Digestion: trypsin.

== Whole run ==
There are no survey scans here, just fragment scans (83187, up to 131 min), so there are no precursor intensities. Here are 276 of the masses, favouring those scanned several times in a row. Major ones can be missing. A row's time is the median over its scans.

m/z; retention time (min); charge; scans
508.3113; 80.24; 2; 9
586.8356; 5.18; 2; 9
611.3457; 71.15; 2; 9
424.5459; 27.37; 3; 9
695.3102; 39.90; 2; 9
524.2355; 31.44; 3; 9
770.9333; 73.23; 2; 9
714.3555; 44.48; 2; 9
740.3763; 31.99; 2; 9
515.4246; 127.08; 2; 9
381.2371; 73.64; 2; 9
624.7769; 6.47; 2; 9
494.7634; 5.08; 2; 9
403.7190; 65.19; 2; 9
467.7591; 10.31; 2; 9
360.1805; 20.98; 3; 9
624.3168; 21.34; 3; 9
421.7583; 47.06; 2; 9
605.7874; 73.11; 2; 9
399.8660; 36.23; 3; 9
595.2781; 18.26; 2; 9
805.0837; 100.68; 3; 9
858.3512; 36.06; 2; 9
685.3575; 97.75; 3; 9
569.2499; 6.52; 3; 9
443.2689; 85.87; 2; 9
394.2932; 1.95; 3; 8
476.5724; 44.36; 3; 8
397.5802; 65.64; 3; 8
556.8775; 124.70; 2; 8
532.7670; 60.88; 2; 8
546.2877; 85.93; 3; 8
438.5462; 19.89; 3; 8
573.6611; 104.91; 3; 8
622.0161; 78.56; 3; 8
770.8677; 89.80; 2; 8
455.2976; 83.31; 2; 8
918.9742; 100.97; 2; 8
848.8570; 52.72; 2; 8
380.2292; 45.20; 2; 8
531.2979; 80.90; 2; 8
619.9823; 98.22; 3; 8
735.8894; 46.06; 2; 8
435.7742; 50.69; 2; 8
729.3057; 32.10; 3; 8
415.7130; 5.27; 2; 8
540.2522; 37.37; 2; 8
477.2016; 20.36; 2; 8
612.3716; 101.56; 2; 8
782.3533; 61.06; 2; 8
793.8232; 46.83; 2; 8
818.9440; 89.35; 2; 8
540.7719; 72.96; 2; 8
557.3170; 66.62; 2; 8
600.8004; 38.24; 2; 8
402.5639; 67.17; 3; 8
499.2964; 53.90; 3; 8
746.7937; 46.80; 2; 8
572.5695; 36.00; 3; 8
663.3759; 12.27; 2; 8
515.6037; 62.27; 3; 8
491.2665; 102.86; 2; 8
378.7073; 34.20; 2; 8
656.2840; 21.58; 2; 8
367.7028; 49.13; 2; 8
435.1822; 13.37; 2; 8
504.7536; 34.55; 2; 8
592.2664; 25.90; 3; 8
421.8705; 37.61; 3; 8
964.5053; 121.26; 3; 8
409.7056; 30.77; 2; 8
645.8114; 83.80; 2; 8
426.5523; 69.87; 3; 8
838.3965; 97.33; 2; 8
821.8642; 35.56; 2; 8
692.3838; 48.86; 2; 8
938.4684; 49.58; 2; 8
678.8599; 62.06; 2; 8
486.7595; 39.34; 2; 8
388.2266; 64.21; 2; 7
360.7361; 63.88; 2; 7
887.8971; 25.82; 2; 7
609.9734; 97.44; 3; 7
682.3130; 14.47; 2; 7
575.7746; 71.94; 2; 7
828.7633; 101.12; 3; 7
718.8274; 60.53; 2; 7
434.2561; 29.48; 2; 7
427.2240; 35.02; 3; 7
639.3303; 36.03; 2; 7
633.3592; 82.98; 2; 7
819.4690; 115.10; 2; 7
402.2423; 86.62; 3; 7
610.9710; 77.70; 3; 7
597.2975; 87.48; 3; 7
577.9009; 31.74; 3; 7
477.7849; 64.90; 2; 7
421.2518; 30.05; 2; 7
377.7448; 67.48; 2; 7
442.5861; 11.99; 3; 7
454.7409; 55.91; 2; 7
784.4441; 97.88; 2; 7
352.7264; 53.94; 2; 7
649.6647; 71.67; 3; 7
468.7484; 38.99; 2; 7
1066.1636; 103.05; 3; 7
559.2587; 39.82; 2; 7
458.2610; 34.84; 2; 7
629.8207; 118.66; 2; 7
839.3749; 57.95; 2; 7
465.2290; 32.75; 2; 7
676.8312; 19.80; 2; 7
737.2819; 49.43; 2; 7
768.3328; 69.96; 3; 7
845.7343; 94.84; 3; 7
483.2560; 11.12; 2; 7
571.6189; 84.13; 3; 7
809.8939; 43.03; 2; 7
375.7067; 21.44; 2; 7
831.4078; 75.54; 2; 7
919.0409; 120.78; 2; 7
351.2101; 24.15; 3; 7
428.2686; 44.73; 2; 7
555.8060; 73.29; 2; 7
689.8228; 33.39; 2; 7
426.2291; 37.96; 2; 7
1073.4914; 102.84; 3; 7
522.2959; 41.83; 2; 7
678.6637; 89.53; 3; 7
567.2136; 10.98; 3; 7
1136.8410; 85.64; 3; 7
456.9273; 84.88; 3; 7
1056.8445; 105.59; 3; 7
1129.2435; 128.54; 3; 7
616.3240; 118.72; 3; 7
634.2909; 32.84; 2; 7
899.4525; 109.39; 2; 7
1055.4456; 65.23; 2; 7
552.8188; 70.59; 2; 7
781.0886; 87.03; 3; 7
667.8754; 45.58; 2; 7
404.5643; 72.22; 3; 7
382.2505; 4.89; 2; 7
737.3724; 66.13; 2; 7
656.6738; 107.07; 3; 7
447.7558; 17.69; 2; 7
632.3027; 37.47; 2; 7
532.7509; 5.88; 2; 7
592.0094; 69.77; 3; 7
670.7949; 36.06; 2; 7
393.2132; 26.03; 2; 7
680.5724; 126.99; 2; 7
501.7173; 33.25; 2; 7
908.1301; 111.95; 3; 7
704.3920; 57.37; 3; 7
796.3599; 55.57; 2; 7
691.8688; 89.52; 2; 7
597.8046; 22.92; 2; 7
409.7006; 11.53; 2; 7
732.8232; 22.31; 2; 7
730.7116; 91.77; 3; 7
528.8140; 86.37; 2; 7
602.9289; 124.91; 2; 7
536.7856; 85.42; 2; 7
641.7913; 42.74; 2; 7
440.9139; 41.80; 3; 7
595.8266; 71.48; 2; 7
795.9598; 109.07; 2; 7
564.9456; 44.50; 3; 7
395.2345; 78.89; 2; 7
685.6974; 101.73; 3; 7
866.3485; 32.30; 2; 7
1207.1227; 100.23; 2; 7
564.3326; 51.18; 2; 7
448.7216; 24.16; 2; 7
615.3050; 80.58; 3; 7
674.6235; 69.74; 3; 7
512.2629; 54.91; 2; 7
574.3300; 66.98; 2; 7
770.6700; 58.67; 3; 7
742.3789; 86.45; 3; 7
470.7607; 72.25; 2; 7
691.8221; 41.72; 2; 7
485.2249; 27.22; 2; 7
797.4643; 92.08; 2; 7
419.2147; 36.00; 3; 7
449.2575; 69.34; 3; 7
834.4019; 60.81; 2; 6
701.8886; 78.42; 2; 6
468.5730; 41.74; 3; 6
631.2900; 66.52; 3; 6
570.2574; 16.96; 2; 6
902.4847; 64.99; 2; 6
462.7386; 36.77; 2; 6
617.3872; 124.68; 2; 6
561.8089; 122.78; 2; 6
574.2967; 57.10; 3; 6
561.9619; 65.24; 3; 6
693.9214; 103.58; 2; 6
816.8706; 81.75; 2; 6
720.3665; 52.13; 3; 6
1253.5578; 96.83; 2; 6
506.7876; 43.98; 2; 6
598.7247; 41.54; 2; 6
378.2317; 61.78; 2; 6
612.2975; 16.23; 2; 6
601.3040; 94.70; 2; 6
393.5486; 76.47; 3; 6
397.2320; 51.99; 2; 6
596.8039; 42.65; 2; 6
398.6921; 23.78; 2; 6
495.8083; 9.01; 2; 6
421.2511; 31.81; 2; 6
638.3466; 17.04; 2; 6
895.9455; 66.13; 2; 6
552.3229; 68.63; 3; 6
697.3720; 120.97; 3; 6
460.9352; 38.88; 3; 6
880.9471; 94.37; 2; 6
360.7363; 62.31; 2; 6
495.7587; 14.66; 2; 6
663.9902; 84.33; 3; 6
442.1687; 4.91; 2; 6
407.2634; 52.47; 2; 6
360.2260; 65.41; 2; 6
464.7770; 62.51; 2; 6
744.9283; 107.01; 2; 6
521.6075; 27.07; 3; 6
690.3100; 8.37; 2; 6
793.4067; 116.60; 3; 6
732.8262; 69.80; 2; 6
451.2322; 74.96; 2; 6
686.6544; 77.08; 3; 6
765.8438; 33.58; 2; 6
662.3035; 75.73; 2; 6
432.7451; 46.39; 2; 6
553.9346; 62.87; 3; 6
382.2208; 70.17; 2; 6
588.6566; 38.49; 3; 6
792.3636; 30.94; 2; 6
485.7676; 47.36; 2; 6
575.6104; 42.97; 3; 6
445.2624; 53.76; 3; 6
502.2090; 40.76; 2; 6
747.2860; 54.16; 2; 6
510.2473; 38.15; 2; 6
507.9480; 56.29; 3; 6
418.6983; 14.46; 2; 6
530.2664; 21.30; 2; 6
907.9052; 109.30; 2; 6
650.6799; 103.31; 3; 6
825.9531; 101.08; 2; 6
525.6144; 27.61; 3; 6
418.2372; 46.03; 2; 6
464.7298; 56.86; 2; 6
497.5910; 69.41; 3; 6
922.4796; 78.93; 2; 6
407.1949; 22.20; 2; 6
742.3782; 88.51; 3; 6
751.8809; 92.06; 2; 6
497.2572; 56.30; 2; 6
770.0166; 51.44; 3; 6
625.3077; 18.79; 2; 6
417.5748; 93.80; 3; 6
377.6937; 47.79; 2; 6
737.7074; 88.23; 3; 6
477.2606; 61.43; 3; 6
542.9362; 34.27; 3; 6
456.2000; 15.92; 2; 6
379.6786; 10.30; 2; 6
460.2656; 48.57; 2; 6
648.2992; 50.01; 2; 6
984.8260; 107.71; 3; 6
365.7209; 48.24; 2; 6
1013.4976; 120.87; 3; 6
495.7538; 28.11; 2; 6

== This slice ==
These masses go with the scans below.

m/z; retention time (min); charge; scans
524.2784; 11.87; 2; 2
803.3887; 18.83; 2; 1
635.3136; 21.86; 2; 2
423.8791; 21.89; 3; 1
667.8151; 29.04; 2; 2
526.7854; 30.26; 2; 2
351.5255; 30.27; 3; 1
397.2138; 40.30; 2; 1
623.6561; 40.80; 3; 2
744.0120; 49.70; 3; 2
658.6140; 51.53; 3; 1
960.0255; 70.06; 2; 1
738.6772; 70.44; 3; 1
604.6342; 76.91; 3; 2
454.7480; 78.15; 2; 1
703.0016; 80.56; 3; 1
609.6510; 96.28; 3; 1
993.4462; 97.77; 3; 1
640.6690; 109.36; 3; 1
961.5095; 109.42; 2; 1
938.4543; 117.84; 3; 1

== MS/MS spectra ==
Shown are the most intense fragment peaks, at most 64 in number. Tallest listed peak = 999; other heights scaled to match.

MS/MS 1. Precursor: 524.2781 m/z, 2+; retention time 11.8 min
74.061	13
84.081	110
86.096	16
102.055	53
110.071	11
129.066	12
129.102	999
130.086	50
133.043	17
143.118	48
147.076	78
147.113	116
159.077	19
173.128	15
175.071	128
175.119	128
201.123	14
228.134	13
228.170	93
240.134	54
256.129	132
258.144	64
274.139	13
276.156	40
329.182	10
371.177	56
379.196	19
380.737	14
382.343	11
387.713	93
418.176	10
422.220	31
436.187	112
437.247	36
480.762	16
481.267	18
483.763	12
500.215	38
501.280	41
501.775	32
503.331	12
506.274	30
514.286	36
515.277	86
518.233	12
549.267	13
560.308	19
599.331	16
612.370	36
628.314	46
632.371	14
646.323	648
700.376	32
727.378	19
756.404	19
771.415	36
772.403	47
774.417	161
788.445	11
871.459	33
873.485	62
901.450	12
Peptide call: SSVKPIC(cam)EK
Estimated probability: 99%
Also possible: none in contention
Ion assignments: [(84.081, "immonium K-NH3"), (86.096, "immonium L/I"), (102.055, "immonium E"), (129.102, "y_1-H2O+"), (130.086, "y_1-NH3+"), (133.043, "immonium C(cam)"), (147.076, "a_2+"), (147.113, "y_1+"), (175.071, "b_2+"), (228.170, "internal VK"), (256.129, "b_3-H2O+"), (258.144, "y_2-H2O+"), (274.139, "b_3+"), (276.156, "y_2+"), (371.177, "internal PIC(cam)"), (379.196, "y_6-NH3++"), (387.713, "y_6++"), (418.176, "y_3-H2O+"), (436.187, "y_3+"), (437.247, "y_7++"), (480.762, "y_8++"), (481.267, "y_8++ isotope"), (500.215, "internal PIC(cam)E"), (515.277, "parent-H2O++"), (549.267, "y_4+"), (612.370, "b_6+"), (628.314, "y_5-H2O+"), (646.323, "y_5+"), (756.404, "y_6-H2O+"), (772.403, "b_7+"), (774.417, "y_6+"), (873.485, "y_7+"), (901.450, "b_8+")]

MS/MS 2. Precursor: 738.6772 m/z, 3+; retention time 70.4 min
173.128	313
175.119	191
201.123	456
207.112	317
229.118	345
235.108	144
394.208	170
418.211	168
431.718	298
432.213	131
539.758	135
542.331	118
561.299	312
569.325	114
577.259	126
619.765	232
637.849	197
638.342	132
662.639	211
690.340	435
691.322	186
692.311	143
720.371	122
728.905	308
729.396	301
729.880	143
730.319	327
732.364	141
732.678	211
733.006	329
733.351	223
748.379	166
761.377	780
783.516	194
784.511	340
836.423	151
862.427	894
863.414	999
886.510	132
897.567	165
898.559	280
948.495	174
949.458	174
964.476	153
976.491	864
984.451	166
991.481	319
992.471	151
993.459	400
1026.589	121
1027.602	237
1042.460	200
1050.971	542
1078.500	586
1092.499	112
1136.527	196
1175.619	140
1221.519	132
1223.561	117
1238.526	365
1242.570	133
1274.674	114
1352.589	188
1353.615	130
Peptide call: IDAFREMIC(cam)SETAEEREK
Estimated probability: 99%
Also possible: none in contention
Ion assignments: [(201.123, "a_2+"), (229.118, "b_2+"), (431.718, "y_7++"), (432.213, "b_7++"), (539.758, "y_9++"), (561.299, "y_4+"), (619.765, "y_10++"), (662.639, "y_16+++"), (690.340, "y_5+"), (732.364, "b_6+"), (732.678, "parent-H2O+++"), (733.006, "parent-NH3+++"), (761.377, "y_6+"), (862.427, "y_7+"), (863.414, "b_7+"), (948.495, "a_8+"), (976.491, "b_8+"), (984.451, "y_16-H2O++"), (991.481, "y_8+"), (993.459, "y_16++"), (1042.460, "y_17-NH3++"), (1050.971, "y_17++"), (1078.500, "y_9+"), (1136.527, "b_9+"), (1221.519, "y_10-NH3+"), (1223.561, "b_10+"), (1238.526, "y_10+"), (1352.589, "b_11+")]

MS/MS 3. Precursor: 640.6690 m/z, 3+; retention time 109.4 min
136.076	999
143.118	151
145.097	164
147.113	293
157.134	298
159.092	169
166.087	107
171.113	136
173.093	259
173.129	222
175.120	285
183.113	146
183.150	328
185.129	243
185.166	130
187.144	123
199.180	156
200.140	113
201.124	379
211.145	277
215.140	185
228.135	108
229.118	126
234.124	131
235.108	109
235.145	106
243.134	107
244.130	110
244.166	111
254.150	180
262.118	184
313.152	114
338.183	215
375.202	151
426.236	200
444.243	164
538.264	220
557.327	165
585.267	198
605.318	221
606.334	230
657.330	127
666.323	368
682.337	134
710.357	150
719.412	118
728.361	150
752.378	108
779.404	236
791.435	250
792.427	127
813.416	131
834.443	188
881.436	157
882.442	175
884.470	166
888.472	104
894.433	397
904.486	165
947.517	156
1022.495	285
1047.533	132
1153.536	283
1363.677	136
Peptide call: TAASLIPIMQDIQAEYR
Estimated probability: 99%
Also possible: none in contention
Ion assignments: [(136.076, "immonium Y"), (145.097, "a_2+"), (173.093, "b_2+"), (175.120, "y_1+"), (244.130, "b_3+"), (313.152, "b_4-H2O+"), (338.183, "y_2+"), (426.236, "b_5-H2O+"), (444.243, "b_5+"), (538.264, "y_4+"), (557.327, "b_6+"), (666.323, "y_5+"), (682.337, "y_11++"), (779.404, "y_6+"), (894.433, "y_7+"), (1022.495, "y_8+"), (1153.536, "y_9+"), (1363.677, "y_11+")]

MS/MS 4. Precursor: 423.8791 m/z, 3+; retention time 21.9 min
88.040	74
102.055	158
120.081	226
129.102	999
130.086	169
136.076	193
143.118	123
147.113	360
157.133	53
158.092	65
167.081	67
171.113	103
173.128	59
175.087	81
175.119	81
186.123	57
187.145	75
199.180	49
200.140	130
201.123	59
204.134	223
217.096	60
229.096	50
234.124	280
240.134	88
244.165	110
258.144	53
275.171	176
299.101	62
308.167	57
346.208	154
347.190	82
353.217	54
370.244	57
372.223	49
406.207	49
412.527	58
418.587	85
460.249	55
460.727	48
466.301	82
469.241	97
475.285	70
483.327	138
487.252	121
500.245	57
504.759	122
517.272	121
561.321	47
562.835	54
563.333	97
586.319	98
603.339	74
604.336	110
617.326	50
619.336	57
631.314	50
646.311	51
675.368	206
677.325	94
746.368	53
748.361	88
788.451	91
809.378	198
Peptide call: NFAKYEGNAAGK
Estimated probability: 99%
Also possible: none in contention
Ion assignments: [(102.055, "immonium E"), (120.081, "immonium F"), (129.102, "y_1-H2O+"), (130.086, "y_1-NH3+"), (136.076, "immonium Y"), (147.113, "y_1+"), (186.123, "y_2-H2O+"), (204.134, "y_2+"), (234.124, "a_2+"), (258.144, "y_3-NH3+"), (275.171, "y_3+"), (346.208, "y_4+"), (460.249, "y_5+"), (460.727, "y_9-NH3++"), (469.241, "y_9++"), (500.245, "y_6-NH3+"), (504.759, "y_10++"), (517.272, "y_6+"), (646.311, "y_7+"), (809.378, "y_8+")]
Probable second peptide in the scan: KQLLLAEKAEK, charge 3, m/z 424.26; its peaks: y_3+ 347.190, b_3+ 370.244, y_4+ 475.285, b_4+ 483.327, y_6+ 675.368, y_7+ 788.451

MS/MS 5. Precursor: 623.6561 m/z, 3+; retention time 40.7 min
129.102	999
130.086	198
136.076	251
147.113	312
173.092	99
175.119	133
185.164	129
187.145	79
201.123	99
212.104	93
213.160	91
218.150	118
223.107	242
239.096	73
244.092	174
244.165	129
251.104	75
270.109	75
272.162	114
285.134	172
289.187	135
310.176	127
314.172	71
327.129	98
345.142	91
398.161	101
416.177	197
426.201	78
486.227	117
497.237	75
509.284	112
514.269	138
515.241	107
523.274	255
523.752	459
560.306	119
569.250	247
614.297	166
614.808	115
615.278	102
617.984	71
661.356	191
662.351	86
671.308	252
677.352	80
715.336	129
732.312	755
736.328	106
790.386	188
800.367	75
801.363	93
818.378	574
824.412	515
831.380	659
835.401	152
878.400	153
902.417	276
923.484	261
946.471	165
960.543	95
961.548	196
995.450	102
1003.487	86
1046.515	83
Peptide call: RAEEQGFKVYTAAEAAK
Estimated probability: 99%
Also possible: none in contention
Ion assignments: [(129.102, "y_1-H2O+"), (130.086, "y_1-NH3+"), (136.076, "immonium Y"), (147.113, "y_1+"), (201.123, "y_2-NH3+"), (218.150, "y_2+"), (272.162, "y_3-NH3+"), (289.187, "y_3+"), (486.227, "b_4+"), (514.269, "b_9-H2O++"), (523.274, "b_9++"), (560.306, "y_6+"), (617.984, "parent-NH3+++"), (661.356, "y_7+"), (671.308, "b_6+"), (790.386, "a_7+"), (800.367, "b_7-H2O+"), (818.378, "b_7+"), (824.412, "y_8+"), (923.484, "y_9+"), (946.471, "b_8+")]
Probable second peptide in the scan: AGDTAVYYC(cam)AR, charge 2, m/z 623.78; its peaks: y_1+ 175.119, b_3+ 244.092, b_4+ 345.142, b_5+ 416.177, y_4+ 569.250, y_5+ 732.312, y_6+ 831.380, y_7+ 902.417

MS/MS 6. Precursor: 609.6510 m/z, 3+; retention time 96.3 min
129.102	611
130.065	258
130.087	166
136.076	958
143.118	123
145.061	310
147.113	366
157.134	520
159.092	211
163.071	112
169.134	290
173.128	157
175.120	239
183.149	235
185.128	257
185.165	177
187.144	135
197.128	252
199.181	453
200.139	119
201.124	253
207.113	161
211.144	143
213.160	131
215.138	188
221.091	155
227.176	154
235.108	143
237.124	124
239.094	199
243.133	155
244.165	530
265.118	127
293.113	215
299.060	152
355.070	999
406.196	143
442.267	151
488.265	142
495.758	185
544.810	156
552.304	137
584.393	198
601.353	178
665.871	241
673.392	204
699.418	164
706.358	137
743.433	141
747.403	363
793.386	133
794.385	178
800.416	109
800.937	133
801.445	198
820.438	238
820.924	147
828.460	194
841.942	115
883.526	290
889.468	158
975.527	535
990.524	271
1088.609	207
Peptide call: GSSTYELIFEDARIPK at M+1
Estimated probability: 99%
Also possible: none in contention
Ion assignments: [(129.102, "y_1-H2O+"), (130.087, "y_1-NH3+"), (136.076, "immonium Y"), (145.061, "b_2+"), (147.113, "y_1+"), (244.165, "y_2+"), (406.196, "internal YEL"), (488.265, "y_8++"), (544.810, "y_9++"), (584.393, "y_5+"), (601.353, "y_10++"), (665.871, "y_11++"), (699.418, "y_6+"), (747.403, "y_12++"), (828.460, "y_7+"), (975.527, "y_8+"), (1088.609, "y_9+")]

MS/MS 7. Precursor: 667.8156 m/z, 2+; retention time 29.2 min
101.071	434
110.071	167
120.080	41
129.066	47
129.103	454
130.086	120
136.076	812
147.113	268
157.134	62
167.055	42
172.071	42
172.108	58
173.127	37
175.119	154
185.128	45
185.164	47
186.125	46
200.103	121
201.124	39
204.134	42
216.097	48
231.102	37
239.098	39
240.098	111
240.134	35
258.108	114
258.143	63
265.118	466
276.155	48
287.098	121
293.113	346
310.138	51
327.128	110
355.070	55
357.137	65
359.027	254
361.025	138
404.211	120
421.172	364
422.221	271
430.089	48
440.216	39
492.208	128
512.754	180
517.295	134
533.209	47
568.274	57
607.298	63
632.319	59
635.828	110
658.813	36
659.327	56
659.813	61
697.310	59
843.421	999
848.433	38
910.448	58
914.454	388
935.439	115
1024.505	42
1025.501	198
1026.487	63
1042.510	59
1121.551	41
Peptide call: YEQAPNDIQEK
Estimated probability: 99%
Also possible: none in contention
Ion assignments: [(101.071, "immonium Q"), (129.103, "y_1-H2O+"), (130.086, "y_1-NH3+"), (136.076, "immonium Y"), (147.113, "y_1+"), (172.108, "internal QA-CO"), (200.103, "internal QA"), (240.098, "internal EQ-H2O"), (258.108, "internal EQ"), (258.143, "y_2-H2O+"), (265.118, "a_2+"), (276.155, "y_2+"), (293.113, "b_2+"), (327.128, "internal PND"), (404.211, "y_3+"), (421.172, "b_3+"), (422.221, "y_7++"), (440.216, "internal PNDI"), (492.208, "b_4+"), (512.754, "y_9-H2O++"), (517.295, "y_4+"), (568.274, "internal PNDIQ"), (632.319, "y_5+"), (658.813, "parent-H2O++"), (697.310, "internal PNDIQE"), (843.421, "y_7+"), (914.454, "y_8+"), (1024.505, "y_9-H2O+"), (1025.501, "y_9-NH3+"), (1042.510, "y_9+")]

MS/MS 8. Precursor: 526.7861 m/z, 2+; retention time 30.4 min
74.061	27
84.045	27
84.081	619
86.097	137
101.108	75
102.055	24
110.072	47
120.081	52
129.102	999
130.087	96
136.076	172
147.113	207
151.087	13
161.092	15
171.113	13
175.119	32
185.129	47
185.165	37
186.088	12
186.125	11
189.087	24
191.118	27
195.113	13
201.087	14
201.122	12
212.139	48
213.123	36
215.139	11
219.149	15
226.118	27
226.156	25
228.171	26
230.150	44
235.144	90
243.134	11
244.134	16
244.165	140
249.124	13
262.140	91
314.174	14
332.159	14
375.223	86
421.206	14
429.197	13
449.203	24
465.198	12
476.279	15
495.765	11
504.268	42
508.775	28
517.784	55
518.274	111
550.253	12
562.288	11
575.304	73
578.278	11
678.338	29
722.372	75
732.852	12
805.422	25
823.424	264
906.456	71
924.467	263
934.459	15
Peptide call: KTTFAELDK
Estimated probability: 99%
Also possible: none in contention
Ion assignments: [(74.061, "immonium T"), (84.045, "immonium E-H2O"), (84.081, "immonium K-NH3"), (86.097, "immonium L/I"), (101.108, "a_1+"), (102.055, "immonium E"), (120.081, "immonium F"), (129.102, "y_1-H2O+"), (130.087, "y_1-NH3+"), (147.113, "y_1+"), (201.087, "internal AE"), (212.139, "b_2-H2O+"), (213.123, "b_2-NH3+"), (215.139, "internal EL-CO"), (230.150, "b_2+"), (243.134, "internal EL"), (249.124, "internal TF"), (262.140, "y_2+"), (314.174, "b_3-NH3+"), (375.223, "y_3+"), (421.206, "internal TTFA"), (429.197, "internal AELD"), (449.203, "internal TFAE"), (504.268, "y_4+"), (517.784, "parent-H2O++"), (518.274, "parent-NH3++"), (575.304, "y_5+"), (722.372, "y_6+"), (823.424, "y_7+"), (906.456, "b_8+"), (924.467, "y_8+")]

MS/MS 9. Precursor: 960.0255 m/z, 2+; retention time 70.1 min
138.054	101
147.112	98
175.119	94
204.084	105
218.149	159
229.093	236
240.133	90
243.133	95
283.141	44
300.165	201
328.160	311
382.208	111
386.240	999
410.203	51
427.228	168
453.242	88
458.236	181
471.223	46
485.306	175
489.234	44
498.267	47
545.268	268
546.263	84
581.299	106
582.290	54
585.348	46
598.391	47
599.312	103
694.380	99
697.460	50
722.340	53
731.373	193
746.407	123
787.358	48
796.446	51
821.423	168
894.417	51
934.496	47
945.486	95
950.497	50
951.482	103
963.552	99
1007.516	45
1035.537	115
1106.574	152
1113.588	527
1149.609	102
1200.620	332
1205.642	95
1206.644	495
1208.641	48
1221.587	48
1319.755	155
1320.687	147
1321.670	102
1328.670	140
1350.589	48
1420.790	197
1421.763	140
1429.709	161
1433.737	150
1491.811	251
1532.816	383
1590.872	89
Peptide call: GGNVVATIGGEHEVIVPAAK at M+1
Estimated probability: 99%
Also possible: none in contention
Ion assignments: [(147.112, "y_1+"), (218.149, "y_2+"), (229.093, "b_3+"), (240.133, "internal PAA"), (300.165, "a_4+"), (328.160, "b_4+"), (386.240, "y_4+"), (410.203, "b_5-NH3+"), (427.228, "b_5+"), (485.306, "y_5+"), (498.267, "b_6+"), (581.299, "b_7-H2O+"), (582.290, "b_7-NH3+"), (598.391, "y_6+"), (599.312, "b_7+"), (694.380, "b_8-H2O+"), (697.460, "y_7+"), (746.407, "y_15++"), (963.552, "y_9+"), (1149.609, "y_11+"), (1206.644, "y_12+"), (1221.587, "b_13+"), (1420.790, "y_14+"), (1433.737, "b_15+"), (1491.811, "y_15+"), (1532.816, "b_16+"), (1590.872, "y_16+")]

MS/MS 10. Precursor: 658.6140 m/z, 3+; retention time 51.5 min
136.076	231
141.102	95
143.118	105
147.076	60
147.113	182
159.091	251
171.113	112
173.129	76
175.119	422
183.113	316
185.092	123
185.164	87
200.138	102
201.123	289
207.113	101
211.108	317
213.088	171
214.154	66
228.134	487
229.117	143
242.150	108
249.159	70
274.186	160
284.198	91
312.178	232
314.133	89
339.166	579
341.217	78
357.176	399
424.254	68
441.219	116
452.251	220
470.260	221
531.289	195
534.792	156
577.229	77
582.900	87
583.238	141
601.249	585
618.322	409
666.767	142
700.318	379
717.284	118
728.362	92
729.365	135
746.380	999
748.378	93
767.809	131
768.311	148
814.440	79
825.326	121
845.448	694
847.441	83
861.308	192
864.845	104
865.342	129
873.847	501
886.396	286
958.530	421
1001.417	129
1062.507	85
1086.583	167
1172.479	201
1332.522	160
Peptide call: INPDTTC(cam)GNDWVC(cam)EHR
Estimated probability: 99%
Also possible: none in contention
Ion assignments: [(159.091, "immonium W"), (175.119, "y_1+"), (200.138, "a_2+"), (211.108, "b_2-NH3+"), (228.134, "b_2+"), (312.178, "y_2+"), (314.133, "internal PDT"), (441.219, "y_3+"), (582.900, "y_14+++"), (583.238, "y_4-H2O+"), (601.249, "y_4+"), (666.767, "y_10++"), (700.318, "y_5+"), (717.284, "y_11++"), (767.809, "y_12++"), (768.311, "y_12++ isotope"), (825.326, "y_13++"), (864.845, "y_14-H2O++"), (865.342, "y_14-NH3++"), (873.847, "y_14++"), (886.396, "y_6+"), (1001.417, "y_7+"), (1172.479, "y_9+"), (1332.522, "y_10+")]

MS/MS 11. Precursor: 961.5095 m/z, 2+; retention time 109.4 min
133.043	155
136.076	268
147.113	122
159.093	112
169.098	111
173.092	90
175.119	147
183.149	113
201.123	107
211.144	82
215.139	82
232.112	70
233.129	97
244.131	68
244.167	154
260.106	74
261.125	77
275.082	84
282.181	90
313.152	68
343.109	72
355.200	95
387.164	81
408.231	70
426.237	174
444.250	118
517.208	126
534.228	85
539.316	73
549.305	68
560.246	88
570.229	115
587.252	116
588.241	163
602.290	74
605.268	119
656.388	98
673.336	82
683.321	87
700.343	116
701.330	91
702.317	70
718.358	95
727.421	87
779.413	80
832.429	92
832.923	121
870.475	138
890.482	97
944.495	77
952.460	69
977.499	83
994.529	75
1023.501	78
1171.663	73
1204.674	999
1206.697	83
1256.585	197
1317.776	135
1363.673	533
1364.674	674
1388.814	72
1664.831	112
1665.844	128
Peptide call: TAASLIPIMQDIQAEYR at M+2
Estimated probability: 80%
Also possible: something else (20%)
Ion assignments: [(136.076, "immonium Y"), (173.092, "b_2+"), (175.119, "y_1+"), (244.131, "b_3+"), (313.152, "b_4-H2O+"), (426.237, "b_5-H2O+"), (444.250, "b_5+"), (539.316, "b_6-H2O+"), (673.336, "y_11-H2O++"), (779.413, "y_6+"), (1363.673, "y_11+"), (1364.674, "y_11+ isotope")]

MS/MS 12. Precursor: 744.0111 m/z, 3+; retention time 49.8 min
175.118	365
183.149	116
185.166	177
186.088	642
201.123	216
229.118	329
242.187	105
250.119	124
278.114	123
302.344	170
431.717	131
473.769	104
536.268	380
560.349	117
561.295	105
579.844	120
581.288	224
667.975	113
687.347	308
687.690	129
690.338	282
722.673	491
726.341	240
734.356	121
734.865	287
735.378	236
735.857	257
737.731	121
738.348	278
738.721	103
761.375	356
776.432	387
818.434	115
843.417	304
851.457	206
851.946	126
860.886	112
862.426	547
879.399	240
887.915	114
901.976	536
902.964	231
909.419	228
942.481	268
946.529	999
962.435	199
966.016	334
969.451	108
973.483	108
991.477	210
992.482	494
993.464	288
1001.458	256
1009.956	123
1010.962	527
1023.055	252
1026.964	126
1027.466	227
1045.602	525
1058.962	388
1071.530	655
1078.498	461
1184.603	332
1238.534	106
Relative to scan 2, this peptide measures about 16.00 Da heavier. The peaks in common include that scan's y_4+, y_5+, y_6+, y_7+, y_7++, y_8+, y_9+ and y_10+. Moved by the same mass, divided by the ion's charge: scan 2's b_7+ to 879.399, b_8+ to 992.482, y_16++ to 1001.458, y_17++ to 1058.962.
Peptide call: IDAFREM(ox)IC(cam)SETAEEREK
Estimated probability: 99%
Also possible: none in contention
Ion assignments: [(201.123, "a_2+"), (229.118, "b_2+"), (431.717, "y_7++"), (561.295, "y_4+"), (690.338, "y_5+"), (722.673, "parent-CH4SO+++"), (761.375, "y_6+"), (862.426, "y_7+"), (879.399, "b_7+"), (969.451, "y_16-CH4SO++"), (991.477, "y_8+"), (992.482, "b_8+"), (1001.458, "y_16++"), (1026.964, "y_17-CH4SO++"), (1027.466, "y_17-CH4SO++ isotope"), (1058.962, "y_17++"), (1078.498, "y_9+"), (1238.534, "y_10+")]

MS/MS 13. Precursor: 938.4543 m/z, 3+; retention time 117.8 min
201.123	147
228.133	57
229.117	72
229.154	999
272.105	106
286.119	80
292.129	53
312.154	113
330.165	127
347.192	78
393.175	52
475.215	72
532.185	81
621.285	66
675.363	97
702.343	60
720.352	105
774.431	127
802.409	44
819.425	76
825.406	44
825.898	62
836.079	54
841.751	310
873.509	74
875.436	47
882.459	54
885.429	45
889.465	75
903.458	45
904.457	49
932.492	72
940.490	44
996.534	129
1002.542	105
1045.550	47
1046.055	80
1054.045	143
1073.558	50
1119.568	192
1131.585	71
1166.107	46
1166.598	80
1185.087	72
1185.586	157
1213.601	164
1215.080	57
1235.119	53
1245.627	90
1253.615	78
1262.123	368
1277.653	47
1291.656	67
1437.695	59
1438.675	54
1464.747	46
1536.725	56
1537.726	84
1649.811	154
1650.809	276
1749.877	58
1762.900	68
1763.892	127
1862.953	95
Peptide call: NNGTGDYLDNVVKQITFNIDGEEEK at M+1
Estimated probability: 35%
Also possible: something else (65%)
Ion assignments: [(286.119, "b_3+"), (825.406, "y_14++"), (1046.055, "y_18++"), (1054.045, "b_19++"), (1185.087, "y_20++"), (1185.586, "y_20++ isotope"), (1213.601, "y_21++"), (1649.811, "y_14+"), (1650.809, "y_14+ isotope"), (1862.953, "y_16+")]

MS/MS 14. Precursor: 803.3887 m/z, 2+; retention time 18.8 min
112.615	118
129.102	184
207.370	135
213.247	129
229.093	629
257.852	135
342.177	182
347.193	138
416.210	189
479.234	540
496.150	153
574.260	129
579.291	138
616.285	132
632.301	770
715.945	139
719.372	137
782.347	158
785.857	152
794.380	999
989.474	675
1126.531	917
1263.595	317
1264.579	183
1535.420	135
Peptide call: NNIHHC(cam)EQGGIIGR at M+1
Estimated probability: 85%
Also possible: something else (15%)
Ion assignments: [(229.093, "b_2+"), (342.177, "b_3+"), (479.234, "b_4+"), (616.285, "b_5+"), (632.301, "y_11++"), (794.380, "parent-NH3++"), (989.474, "y_9+"), (1126.531, "y_10+"), (1263.595, "y_11+")]

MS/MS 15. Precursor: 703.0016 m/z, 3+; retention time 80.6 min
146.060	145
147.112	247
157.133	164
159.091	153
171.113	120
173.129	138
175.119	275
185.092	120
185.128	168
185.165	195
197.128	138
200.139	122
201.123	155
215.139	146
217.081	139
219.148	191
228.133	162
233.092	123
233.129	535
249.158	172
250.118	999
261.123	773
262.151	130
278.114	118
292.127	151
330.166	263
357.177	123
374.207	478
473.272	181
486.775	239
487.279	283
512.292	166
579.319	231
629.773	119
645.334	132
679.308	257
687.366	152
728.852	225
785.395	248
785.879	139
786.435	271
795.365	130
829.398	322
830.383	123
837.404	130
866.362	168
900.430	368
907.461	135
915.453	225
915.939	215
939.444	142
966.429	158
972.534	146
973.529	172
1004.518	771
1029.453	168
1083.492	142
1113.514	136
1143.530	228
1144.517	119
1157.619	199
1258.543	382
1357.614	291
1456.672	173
Peptide call: NYPYIVVDNEAGMEHISR
Estimated probability: 99%
Also possible: none in contention
Ion assignments: [(175.119, "y_1+"), (250.118, "a_2+"), (262.151, "y_2+"), (278.114, "b_2+"), (374.207, "internal PYI"), (473.272, "internal PYIV"), (512.292, "y_4+"), (629.773, "y_11++"), (679.308, "y_12++"), (687.366, "internal PYIVVD"), (728.852, "y_13++"), (785.395, "y_14++"), (829.398, "y_7+"), (900.430, "y_8+"), (915.453, "y_16++"), (1143.530, "y_10+"), (1258.543, "y_11+"), (1357.614, "y_12+"), (1456.672, "y_13+")]

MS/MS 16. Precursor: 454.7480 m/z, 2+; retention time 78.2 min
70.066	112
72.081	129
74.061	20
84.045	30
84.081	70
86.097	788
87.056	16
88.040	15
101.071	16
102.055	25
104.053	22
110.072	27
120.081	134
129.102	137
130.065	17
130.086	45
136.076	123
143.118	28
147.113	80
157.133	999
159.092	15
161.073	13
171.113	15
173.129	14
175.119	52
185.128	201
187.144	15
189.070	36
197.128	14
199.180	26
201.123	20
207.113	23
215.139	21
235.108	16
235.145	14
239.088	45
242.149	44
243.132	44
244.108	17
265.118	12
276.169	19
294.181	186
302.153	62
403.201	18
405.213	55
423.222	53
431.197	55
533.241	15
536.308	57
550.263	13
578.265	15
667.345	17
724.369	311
Peptide call: AIGMIEFK
Estimated probability: 99%
Also possible: none in contention
Ion assignments: [(84.045, "immonium E-H2O"), (84.081, "immonium K-NH3"), (86.097, "immonium L/I"), (102.055, "immonium E"), (104.053, "immonium M"), (120.081, "immonium F"), (129.102, "y_1-H2O+"), (130.086, "y_1-NH3+"), (143.118, "internal IG-CO"), (147.113, "y_1+"), (157.133, "a_2+"), (161.073, "internal GM-CO"), (171.113, "internal IG"), (185.128, "b_2+"), (189.070, "internal GM"), (215.139, "internal IE-CO"), (242.149, "b_3+"), (243.132, "internal IE"), (276.169, "y_2-H2O+"), (294.181, "y_2+"), (302.153, "internal IGM"), (405.213, "y_3-H2O+"), (423.222, "y_3+"), (431.197, "internal GMIE"), (536.308, "y_4+"), (667.345, "y_5+"), (724.369, "y_6+")]

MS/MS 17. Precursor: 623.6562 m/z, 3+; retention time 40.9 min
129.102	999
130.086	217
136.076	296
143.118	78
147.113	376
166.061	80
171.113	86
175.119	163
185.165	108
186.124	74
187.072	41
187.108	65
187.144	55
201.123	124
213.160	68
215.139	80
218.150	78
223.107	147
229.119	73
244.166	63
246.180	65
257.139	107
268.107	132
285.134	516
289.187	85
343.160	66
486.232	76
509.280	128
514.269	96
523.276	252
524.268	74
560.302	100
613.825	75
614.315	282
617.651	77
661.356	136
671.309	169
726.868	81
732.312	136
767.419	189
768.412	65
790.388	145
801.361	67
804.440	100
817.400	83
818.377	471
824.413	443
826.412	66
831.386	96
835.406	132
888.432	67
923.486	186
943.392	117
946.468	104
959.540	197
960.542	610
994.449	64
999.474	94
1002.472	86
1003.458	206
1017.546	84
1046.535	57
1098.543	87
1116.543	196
The same precursor as scan 5 and at about the same time. Recurring here: that scan's b_9++, y_1+, y_2+, y_3+, y_6+, y_7+, y_8+ and y_9+.
Peptide call: RAEEQGFKVYTAAEAAK
Estimated probability: 99%
Also possible: none in contention
Ion assignments: [(129.102, "y_1-H2O+"), (130.086, "y_1-NH3+"), (136.076, "immonium Y"), (147.113, "y_1+"), (201.123, "y_2-NH3+"), (218.150, "y_2+"), (289.187, "y_3+"), (343.160, "internal AAEA"), (486.232, "b_4+"), (514.269, "b_9-H2O++"), (523.276, "b_9++"), (560.302, "y_6+"), (617.651, "parent-H2O+++"), (661.356, "y_7+"), (671.309, "b_6+"), (790.388, "a_7+"), (801.361, "b_7-NH3+"), (817.400, "b_15-H2O++"), (818.377, "b_7+"), (824.413, "y_8+"), (826.412, "b_15++"), (923.486, "y_9+"), (946.468, "b_8+")]

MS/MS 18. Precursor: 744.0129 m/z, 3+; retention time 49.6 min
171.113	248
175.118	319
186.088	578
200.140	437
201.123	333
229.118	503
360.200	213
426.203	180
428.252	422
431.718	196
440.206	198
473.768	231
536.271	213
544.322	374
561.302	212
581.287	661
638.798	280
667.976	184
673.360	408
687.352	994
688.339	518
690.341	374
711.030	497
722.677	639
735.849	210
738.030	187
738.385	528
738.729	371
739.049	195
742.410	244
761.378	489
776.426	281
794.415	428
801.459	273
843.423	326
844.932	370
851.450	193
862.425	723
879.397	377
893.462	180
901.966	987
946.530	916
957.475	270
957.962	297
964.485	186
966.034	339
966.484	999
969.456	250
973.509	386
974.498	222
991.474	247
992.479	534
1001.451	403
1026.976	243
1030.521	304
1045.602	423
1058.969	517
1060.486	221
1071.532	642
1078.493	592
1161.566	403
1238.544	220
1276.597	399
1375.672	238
The same precursor as scan 12 and at about the same time. Recurring here: scan 12's y_6+, y_7+, y_7++, y_8+, y_9+, y_10+, y_16++ and y_17++.
Peptide call: IDAFREM(ox)IC(cam)SETAEEREK
Estimated probability: 90%
Also possible: none in contention
Ion assignments: [(201.123, "a_2+"), (229.118, "b_2+"), (431.718, "y_7++"), (440.206, "b_7++"), (561.302, "y_4+"), (690.341, "y_5+"), (722.677, "parent-CH4SO+++"), (761.378, "y_6+"), (862.425, "y_7+"), (879.397, "b_7+"), (964.485, "a_8+"), (969.456, "y_16-CH4SO++"), (991.474, "y_8+"), (992.479, "b_8+"), (1001.451, "y_16++"), (1058.969, "y_17++"), (1060.486, "y_9-H2O+"), (1078.493, "y_9+"), (1238.544, "y_10+")]

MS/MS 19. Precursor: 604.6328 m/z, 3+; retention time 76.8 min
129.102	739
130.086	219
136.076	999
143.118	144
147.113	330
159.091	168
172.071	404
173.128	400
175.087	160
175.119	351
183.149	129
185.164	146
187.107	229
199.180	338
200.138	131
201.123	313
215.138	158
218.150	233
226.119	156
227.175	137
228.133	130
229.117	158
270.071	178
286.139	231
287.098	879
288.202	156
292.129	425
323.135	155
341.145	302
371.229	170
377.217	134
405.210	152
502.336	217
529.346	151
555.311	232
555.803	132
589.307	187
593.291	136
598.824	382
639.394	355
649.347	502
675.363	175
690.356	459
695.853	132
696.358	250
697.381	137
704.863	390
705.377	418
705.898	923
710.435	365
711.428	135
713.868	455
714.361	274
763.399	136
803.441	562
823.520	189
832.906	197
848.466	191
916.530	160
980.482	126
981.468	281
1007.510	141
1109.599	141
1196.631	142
Peptide call: GNDVETSGNDLAHTILR
Estimated probability: 99%
Also possible: none in contention
Ion assignments: [(172.071, "b_2+"), (175.119, "y_1+"), (270.071, "b_3-NH3+"), (287.098, "b_3+"), (288.202, "y_2+"), (502.336, "y_4+"), (555.311, "y_10++"), (598.824, "y_11++"), (639.394, "y_5+"), (649.347, "y_12++"), (704.863, "y_13-H2O++"), (710.435, "y_6+"), (713.868, "y_13++"), (763.399, "y_14++"), (823.520, "y_7+"), (1109.599, "y_10+"), (1196.631, "y_11+")]

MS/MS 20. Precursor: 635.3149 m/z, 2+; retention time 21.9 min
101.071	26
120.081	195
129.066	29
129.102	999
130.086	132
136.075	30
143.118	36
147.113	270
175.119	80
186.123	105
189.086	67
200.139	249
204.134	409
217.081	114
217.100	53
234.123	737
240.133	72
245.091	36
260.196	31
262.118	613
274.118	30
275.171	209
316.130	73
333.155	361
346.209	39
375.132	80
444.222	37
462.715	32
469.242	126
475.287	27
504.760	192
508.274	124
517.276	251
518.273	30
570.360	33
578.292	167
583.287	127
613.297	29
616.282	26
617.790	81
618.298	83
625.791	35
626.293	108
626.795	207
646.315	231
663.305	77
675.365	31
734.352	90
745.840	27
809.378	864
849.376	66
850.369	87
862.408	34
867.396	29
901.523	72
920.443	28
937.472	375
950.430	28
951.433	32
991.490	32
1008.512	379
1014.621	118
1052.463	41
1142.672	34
Same neutral mass as scan 4, at another charge and at about the same time. The peaks in common include that scan's y_2+, y_3+, y_4+, y_6+, y_7+, y_8+, y_9++ and y_10++.
Peptide call: NFAKYEGNAAGK
Estimated probability: 98%
Also possible: none in contention
Ion assignments: [(101.071, "internal AG-CO"), (120.081, "immonium F"), (129.066, "internal AG"), (129.102, "y_1-H2O+"), (130.086, "y_1-NH3+"), (136.075, "immonium Y"), (147.113, "y_1+"), (186.123, "y_2-H2O+"), (200.139, "internal AK"), (204.134, "y_2+"), (234.123, "a_2+"), (245.091, "b_2-NH3+"), (262.118, "b_2+"), (275.171, "y_3+"), (316.130, "b_3-NH3+"), (333.155, "b_3+"), (346.209, "y_4+"), (444.222, "b_4-NH3+"), (462.715, "b_8++"), (469.242, "y_9++"), (504.760, "y_10++"), (517.276, "y_6+"), (578.292, "y_11++"), (626.795, "parent-NH3++"), (646.315, "y_7+"), (809.378, "y_8+"), (920.443, "y_9-NH3+"), (937.472, "y_9+"), (991.490, "y_10-NH3+"), (1008.512, "y_10+")]

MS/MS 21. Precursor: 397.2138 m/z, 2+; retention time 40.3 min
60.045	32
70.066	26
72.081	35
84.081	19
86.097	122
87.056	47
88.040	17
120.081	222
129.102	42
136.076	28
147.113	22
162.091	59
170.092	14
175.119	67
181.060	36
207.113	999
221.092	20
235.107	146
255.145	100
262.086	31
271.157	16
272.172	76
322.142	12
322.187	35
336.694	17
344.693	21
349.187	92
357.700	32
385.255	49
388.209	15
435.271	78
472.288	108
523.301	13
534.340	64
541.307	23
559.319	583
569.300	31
Peptide call: no peptide assigned

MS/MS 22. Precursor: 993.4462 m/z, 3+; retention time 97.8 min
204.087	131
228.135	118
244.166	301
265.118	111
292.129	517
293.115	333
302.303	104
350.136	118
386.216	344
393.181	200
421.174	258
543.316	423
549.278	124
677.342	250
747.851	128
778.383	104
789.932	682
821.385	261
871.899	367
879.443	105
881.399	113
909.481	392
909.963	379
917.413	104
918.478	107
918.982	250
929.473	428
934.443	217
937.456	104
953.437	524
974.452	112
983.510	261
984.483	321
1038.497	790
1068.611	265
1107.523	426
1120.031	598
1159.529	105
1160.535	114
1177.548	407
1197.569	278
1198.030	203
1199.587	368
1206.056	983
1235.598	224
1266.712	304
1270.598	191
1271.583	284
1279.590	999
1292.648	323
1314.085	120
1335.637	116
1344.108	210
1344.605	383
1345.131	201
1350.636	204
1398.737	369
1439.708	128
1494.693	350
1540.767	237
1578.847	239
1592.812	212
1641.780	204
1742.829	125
Peptide call: GYIGTHC(cam)GQPVC(cam)ESGC(cam)LNGGRC(cam)VAPNR at M+2
Estimated probability: 50%
Also possible: something else (50%)
Ion assignments: [(386.216, "y_3+"), (929.473, "y_8+"), (953.437, "y_17++"), (1344.605, "b_25++")]

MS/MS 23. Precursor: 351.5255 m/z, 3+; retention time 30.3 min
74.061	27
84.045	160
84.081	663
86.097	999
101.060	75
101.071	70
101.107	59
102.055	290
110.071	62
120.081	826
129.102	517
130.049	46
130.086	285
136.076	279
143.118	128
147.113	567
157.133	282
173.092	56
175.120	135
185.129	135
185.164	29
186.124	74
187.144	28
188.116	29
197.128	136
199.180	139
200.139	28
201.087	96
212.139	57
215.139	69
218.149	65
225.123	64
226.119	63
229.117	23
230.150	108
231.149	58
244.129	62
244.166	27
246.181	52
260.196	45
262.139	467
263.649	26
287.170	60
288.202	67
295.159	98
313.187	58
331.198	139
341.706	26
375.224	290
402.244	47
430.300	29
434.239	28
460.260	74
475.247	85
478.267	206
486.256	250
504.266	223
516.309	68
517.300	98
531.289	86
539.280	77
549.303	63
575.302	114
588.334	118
The same neutral mass as scan 8, at another charge and at about the same time. The peaks in common include scan 8's b_2+, y_1+, y_2+, y_3+, y_4+ and y_5+.
Peptide call: KTTFAELDK
Estimated probability: 99%
Also possible: none in contention
Ion assignments: [(74.061, "y_1++"), (84.045, "immonium E-H2O"), (84.081, "immonium K-NH3"), (86.097, "immonium L/I"), (101.107, "a_1+"), (102.055, "immonium E"), (120.081, "immonium F"), (129.102, "y_1-H2O+"), (130.086, "y_1-NH3+"), (147.113, "y_1+"), (173.092, "internal AE-CO"), (188.116, "y_3++"), (201.087, "internal AE"), (212.139, "b_2-H2O+"), (229.117, "internal LD"), (230.150, "b_2+"), (244.129, "y_2-H2O+"), (262.139, "y_2+"), (313.187, "b_3-H2O+"), (331.198, "b_3+"), (375.224, "y_3+"), (460.260, "b_4-H2O+"), (478.267, "b_4+"), (486.256, "y_4-H2O+"), (504.266, "y_4+"), (531.289, "b_5-H2O+"), (549.303, "b_5+"), (575.302, "y_5+")]

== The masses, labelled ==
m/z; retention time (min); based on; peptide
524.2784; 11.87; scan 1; SSVKPIC(cam)EK
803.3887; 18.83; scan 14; NNIHHC(cam)EQGGIIGR at M+1
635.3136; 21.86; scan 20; NFAKYEGNAAGK
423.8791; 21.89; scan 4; NFAKYEGNAAGK
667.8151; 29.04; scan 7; YEQAPNDIQEK
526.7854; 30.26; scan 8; KTTFAELDK
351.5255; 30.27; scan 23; KTTFAELDK
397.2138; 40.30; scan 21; unlabelled
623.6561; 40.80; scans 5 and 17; RAEEQGFKVYTAAEAAK
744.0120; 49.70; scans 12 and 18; IDAFREM(ox)IC(cam)SETAEEREK
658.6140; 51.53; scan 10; INPDTTC(cam)GNDWVC(cam)EHR
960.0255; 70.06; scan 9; GGNVVATIGGEHEVIVPAAK at M+1
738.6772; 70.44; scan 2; IDAFREMIC(cam)SETAEEREK
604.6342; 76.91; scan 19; GNDVETSGNDLAHTILR
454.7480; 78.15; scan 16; AIGMIEFK
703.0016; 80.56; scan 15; NYPYIVVDNEAGMEHISR
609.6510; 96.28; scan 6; GSSTYELIFEDARIPK at M+1
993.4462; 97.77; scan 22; GYIGTHC(cam)GQPVC(cam)ESGC(cam)LNGGRC(cam)VAPNR at M+2 (uncertain)
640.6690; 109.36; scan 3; TAASLIPIMQDIQAEYR
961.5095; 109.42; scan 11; TAASLIPIMQDIQAEYR at M+2 (uncertain)
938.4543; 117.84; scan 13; NNGTGDYLDNVVKQITFNIDGEEEK at M+1 (only a guess)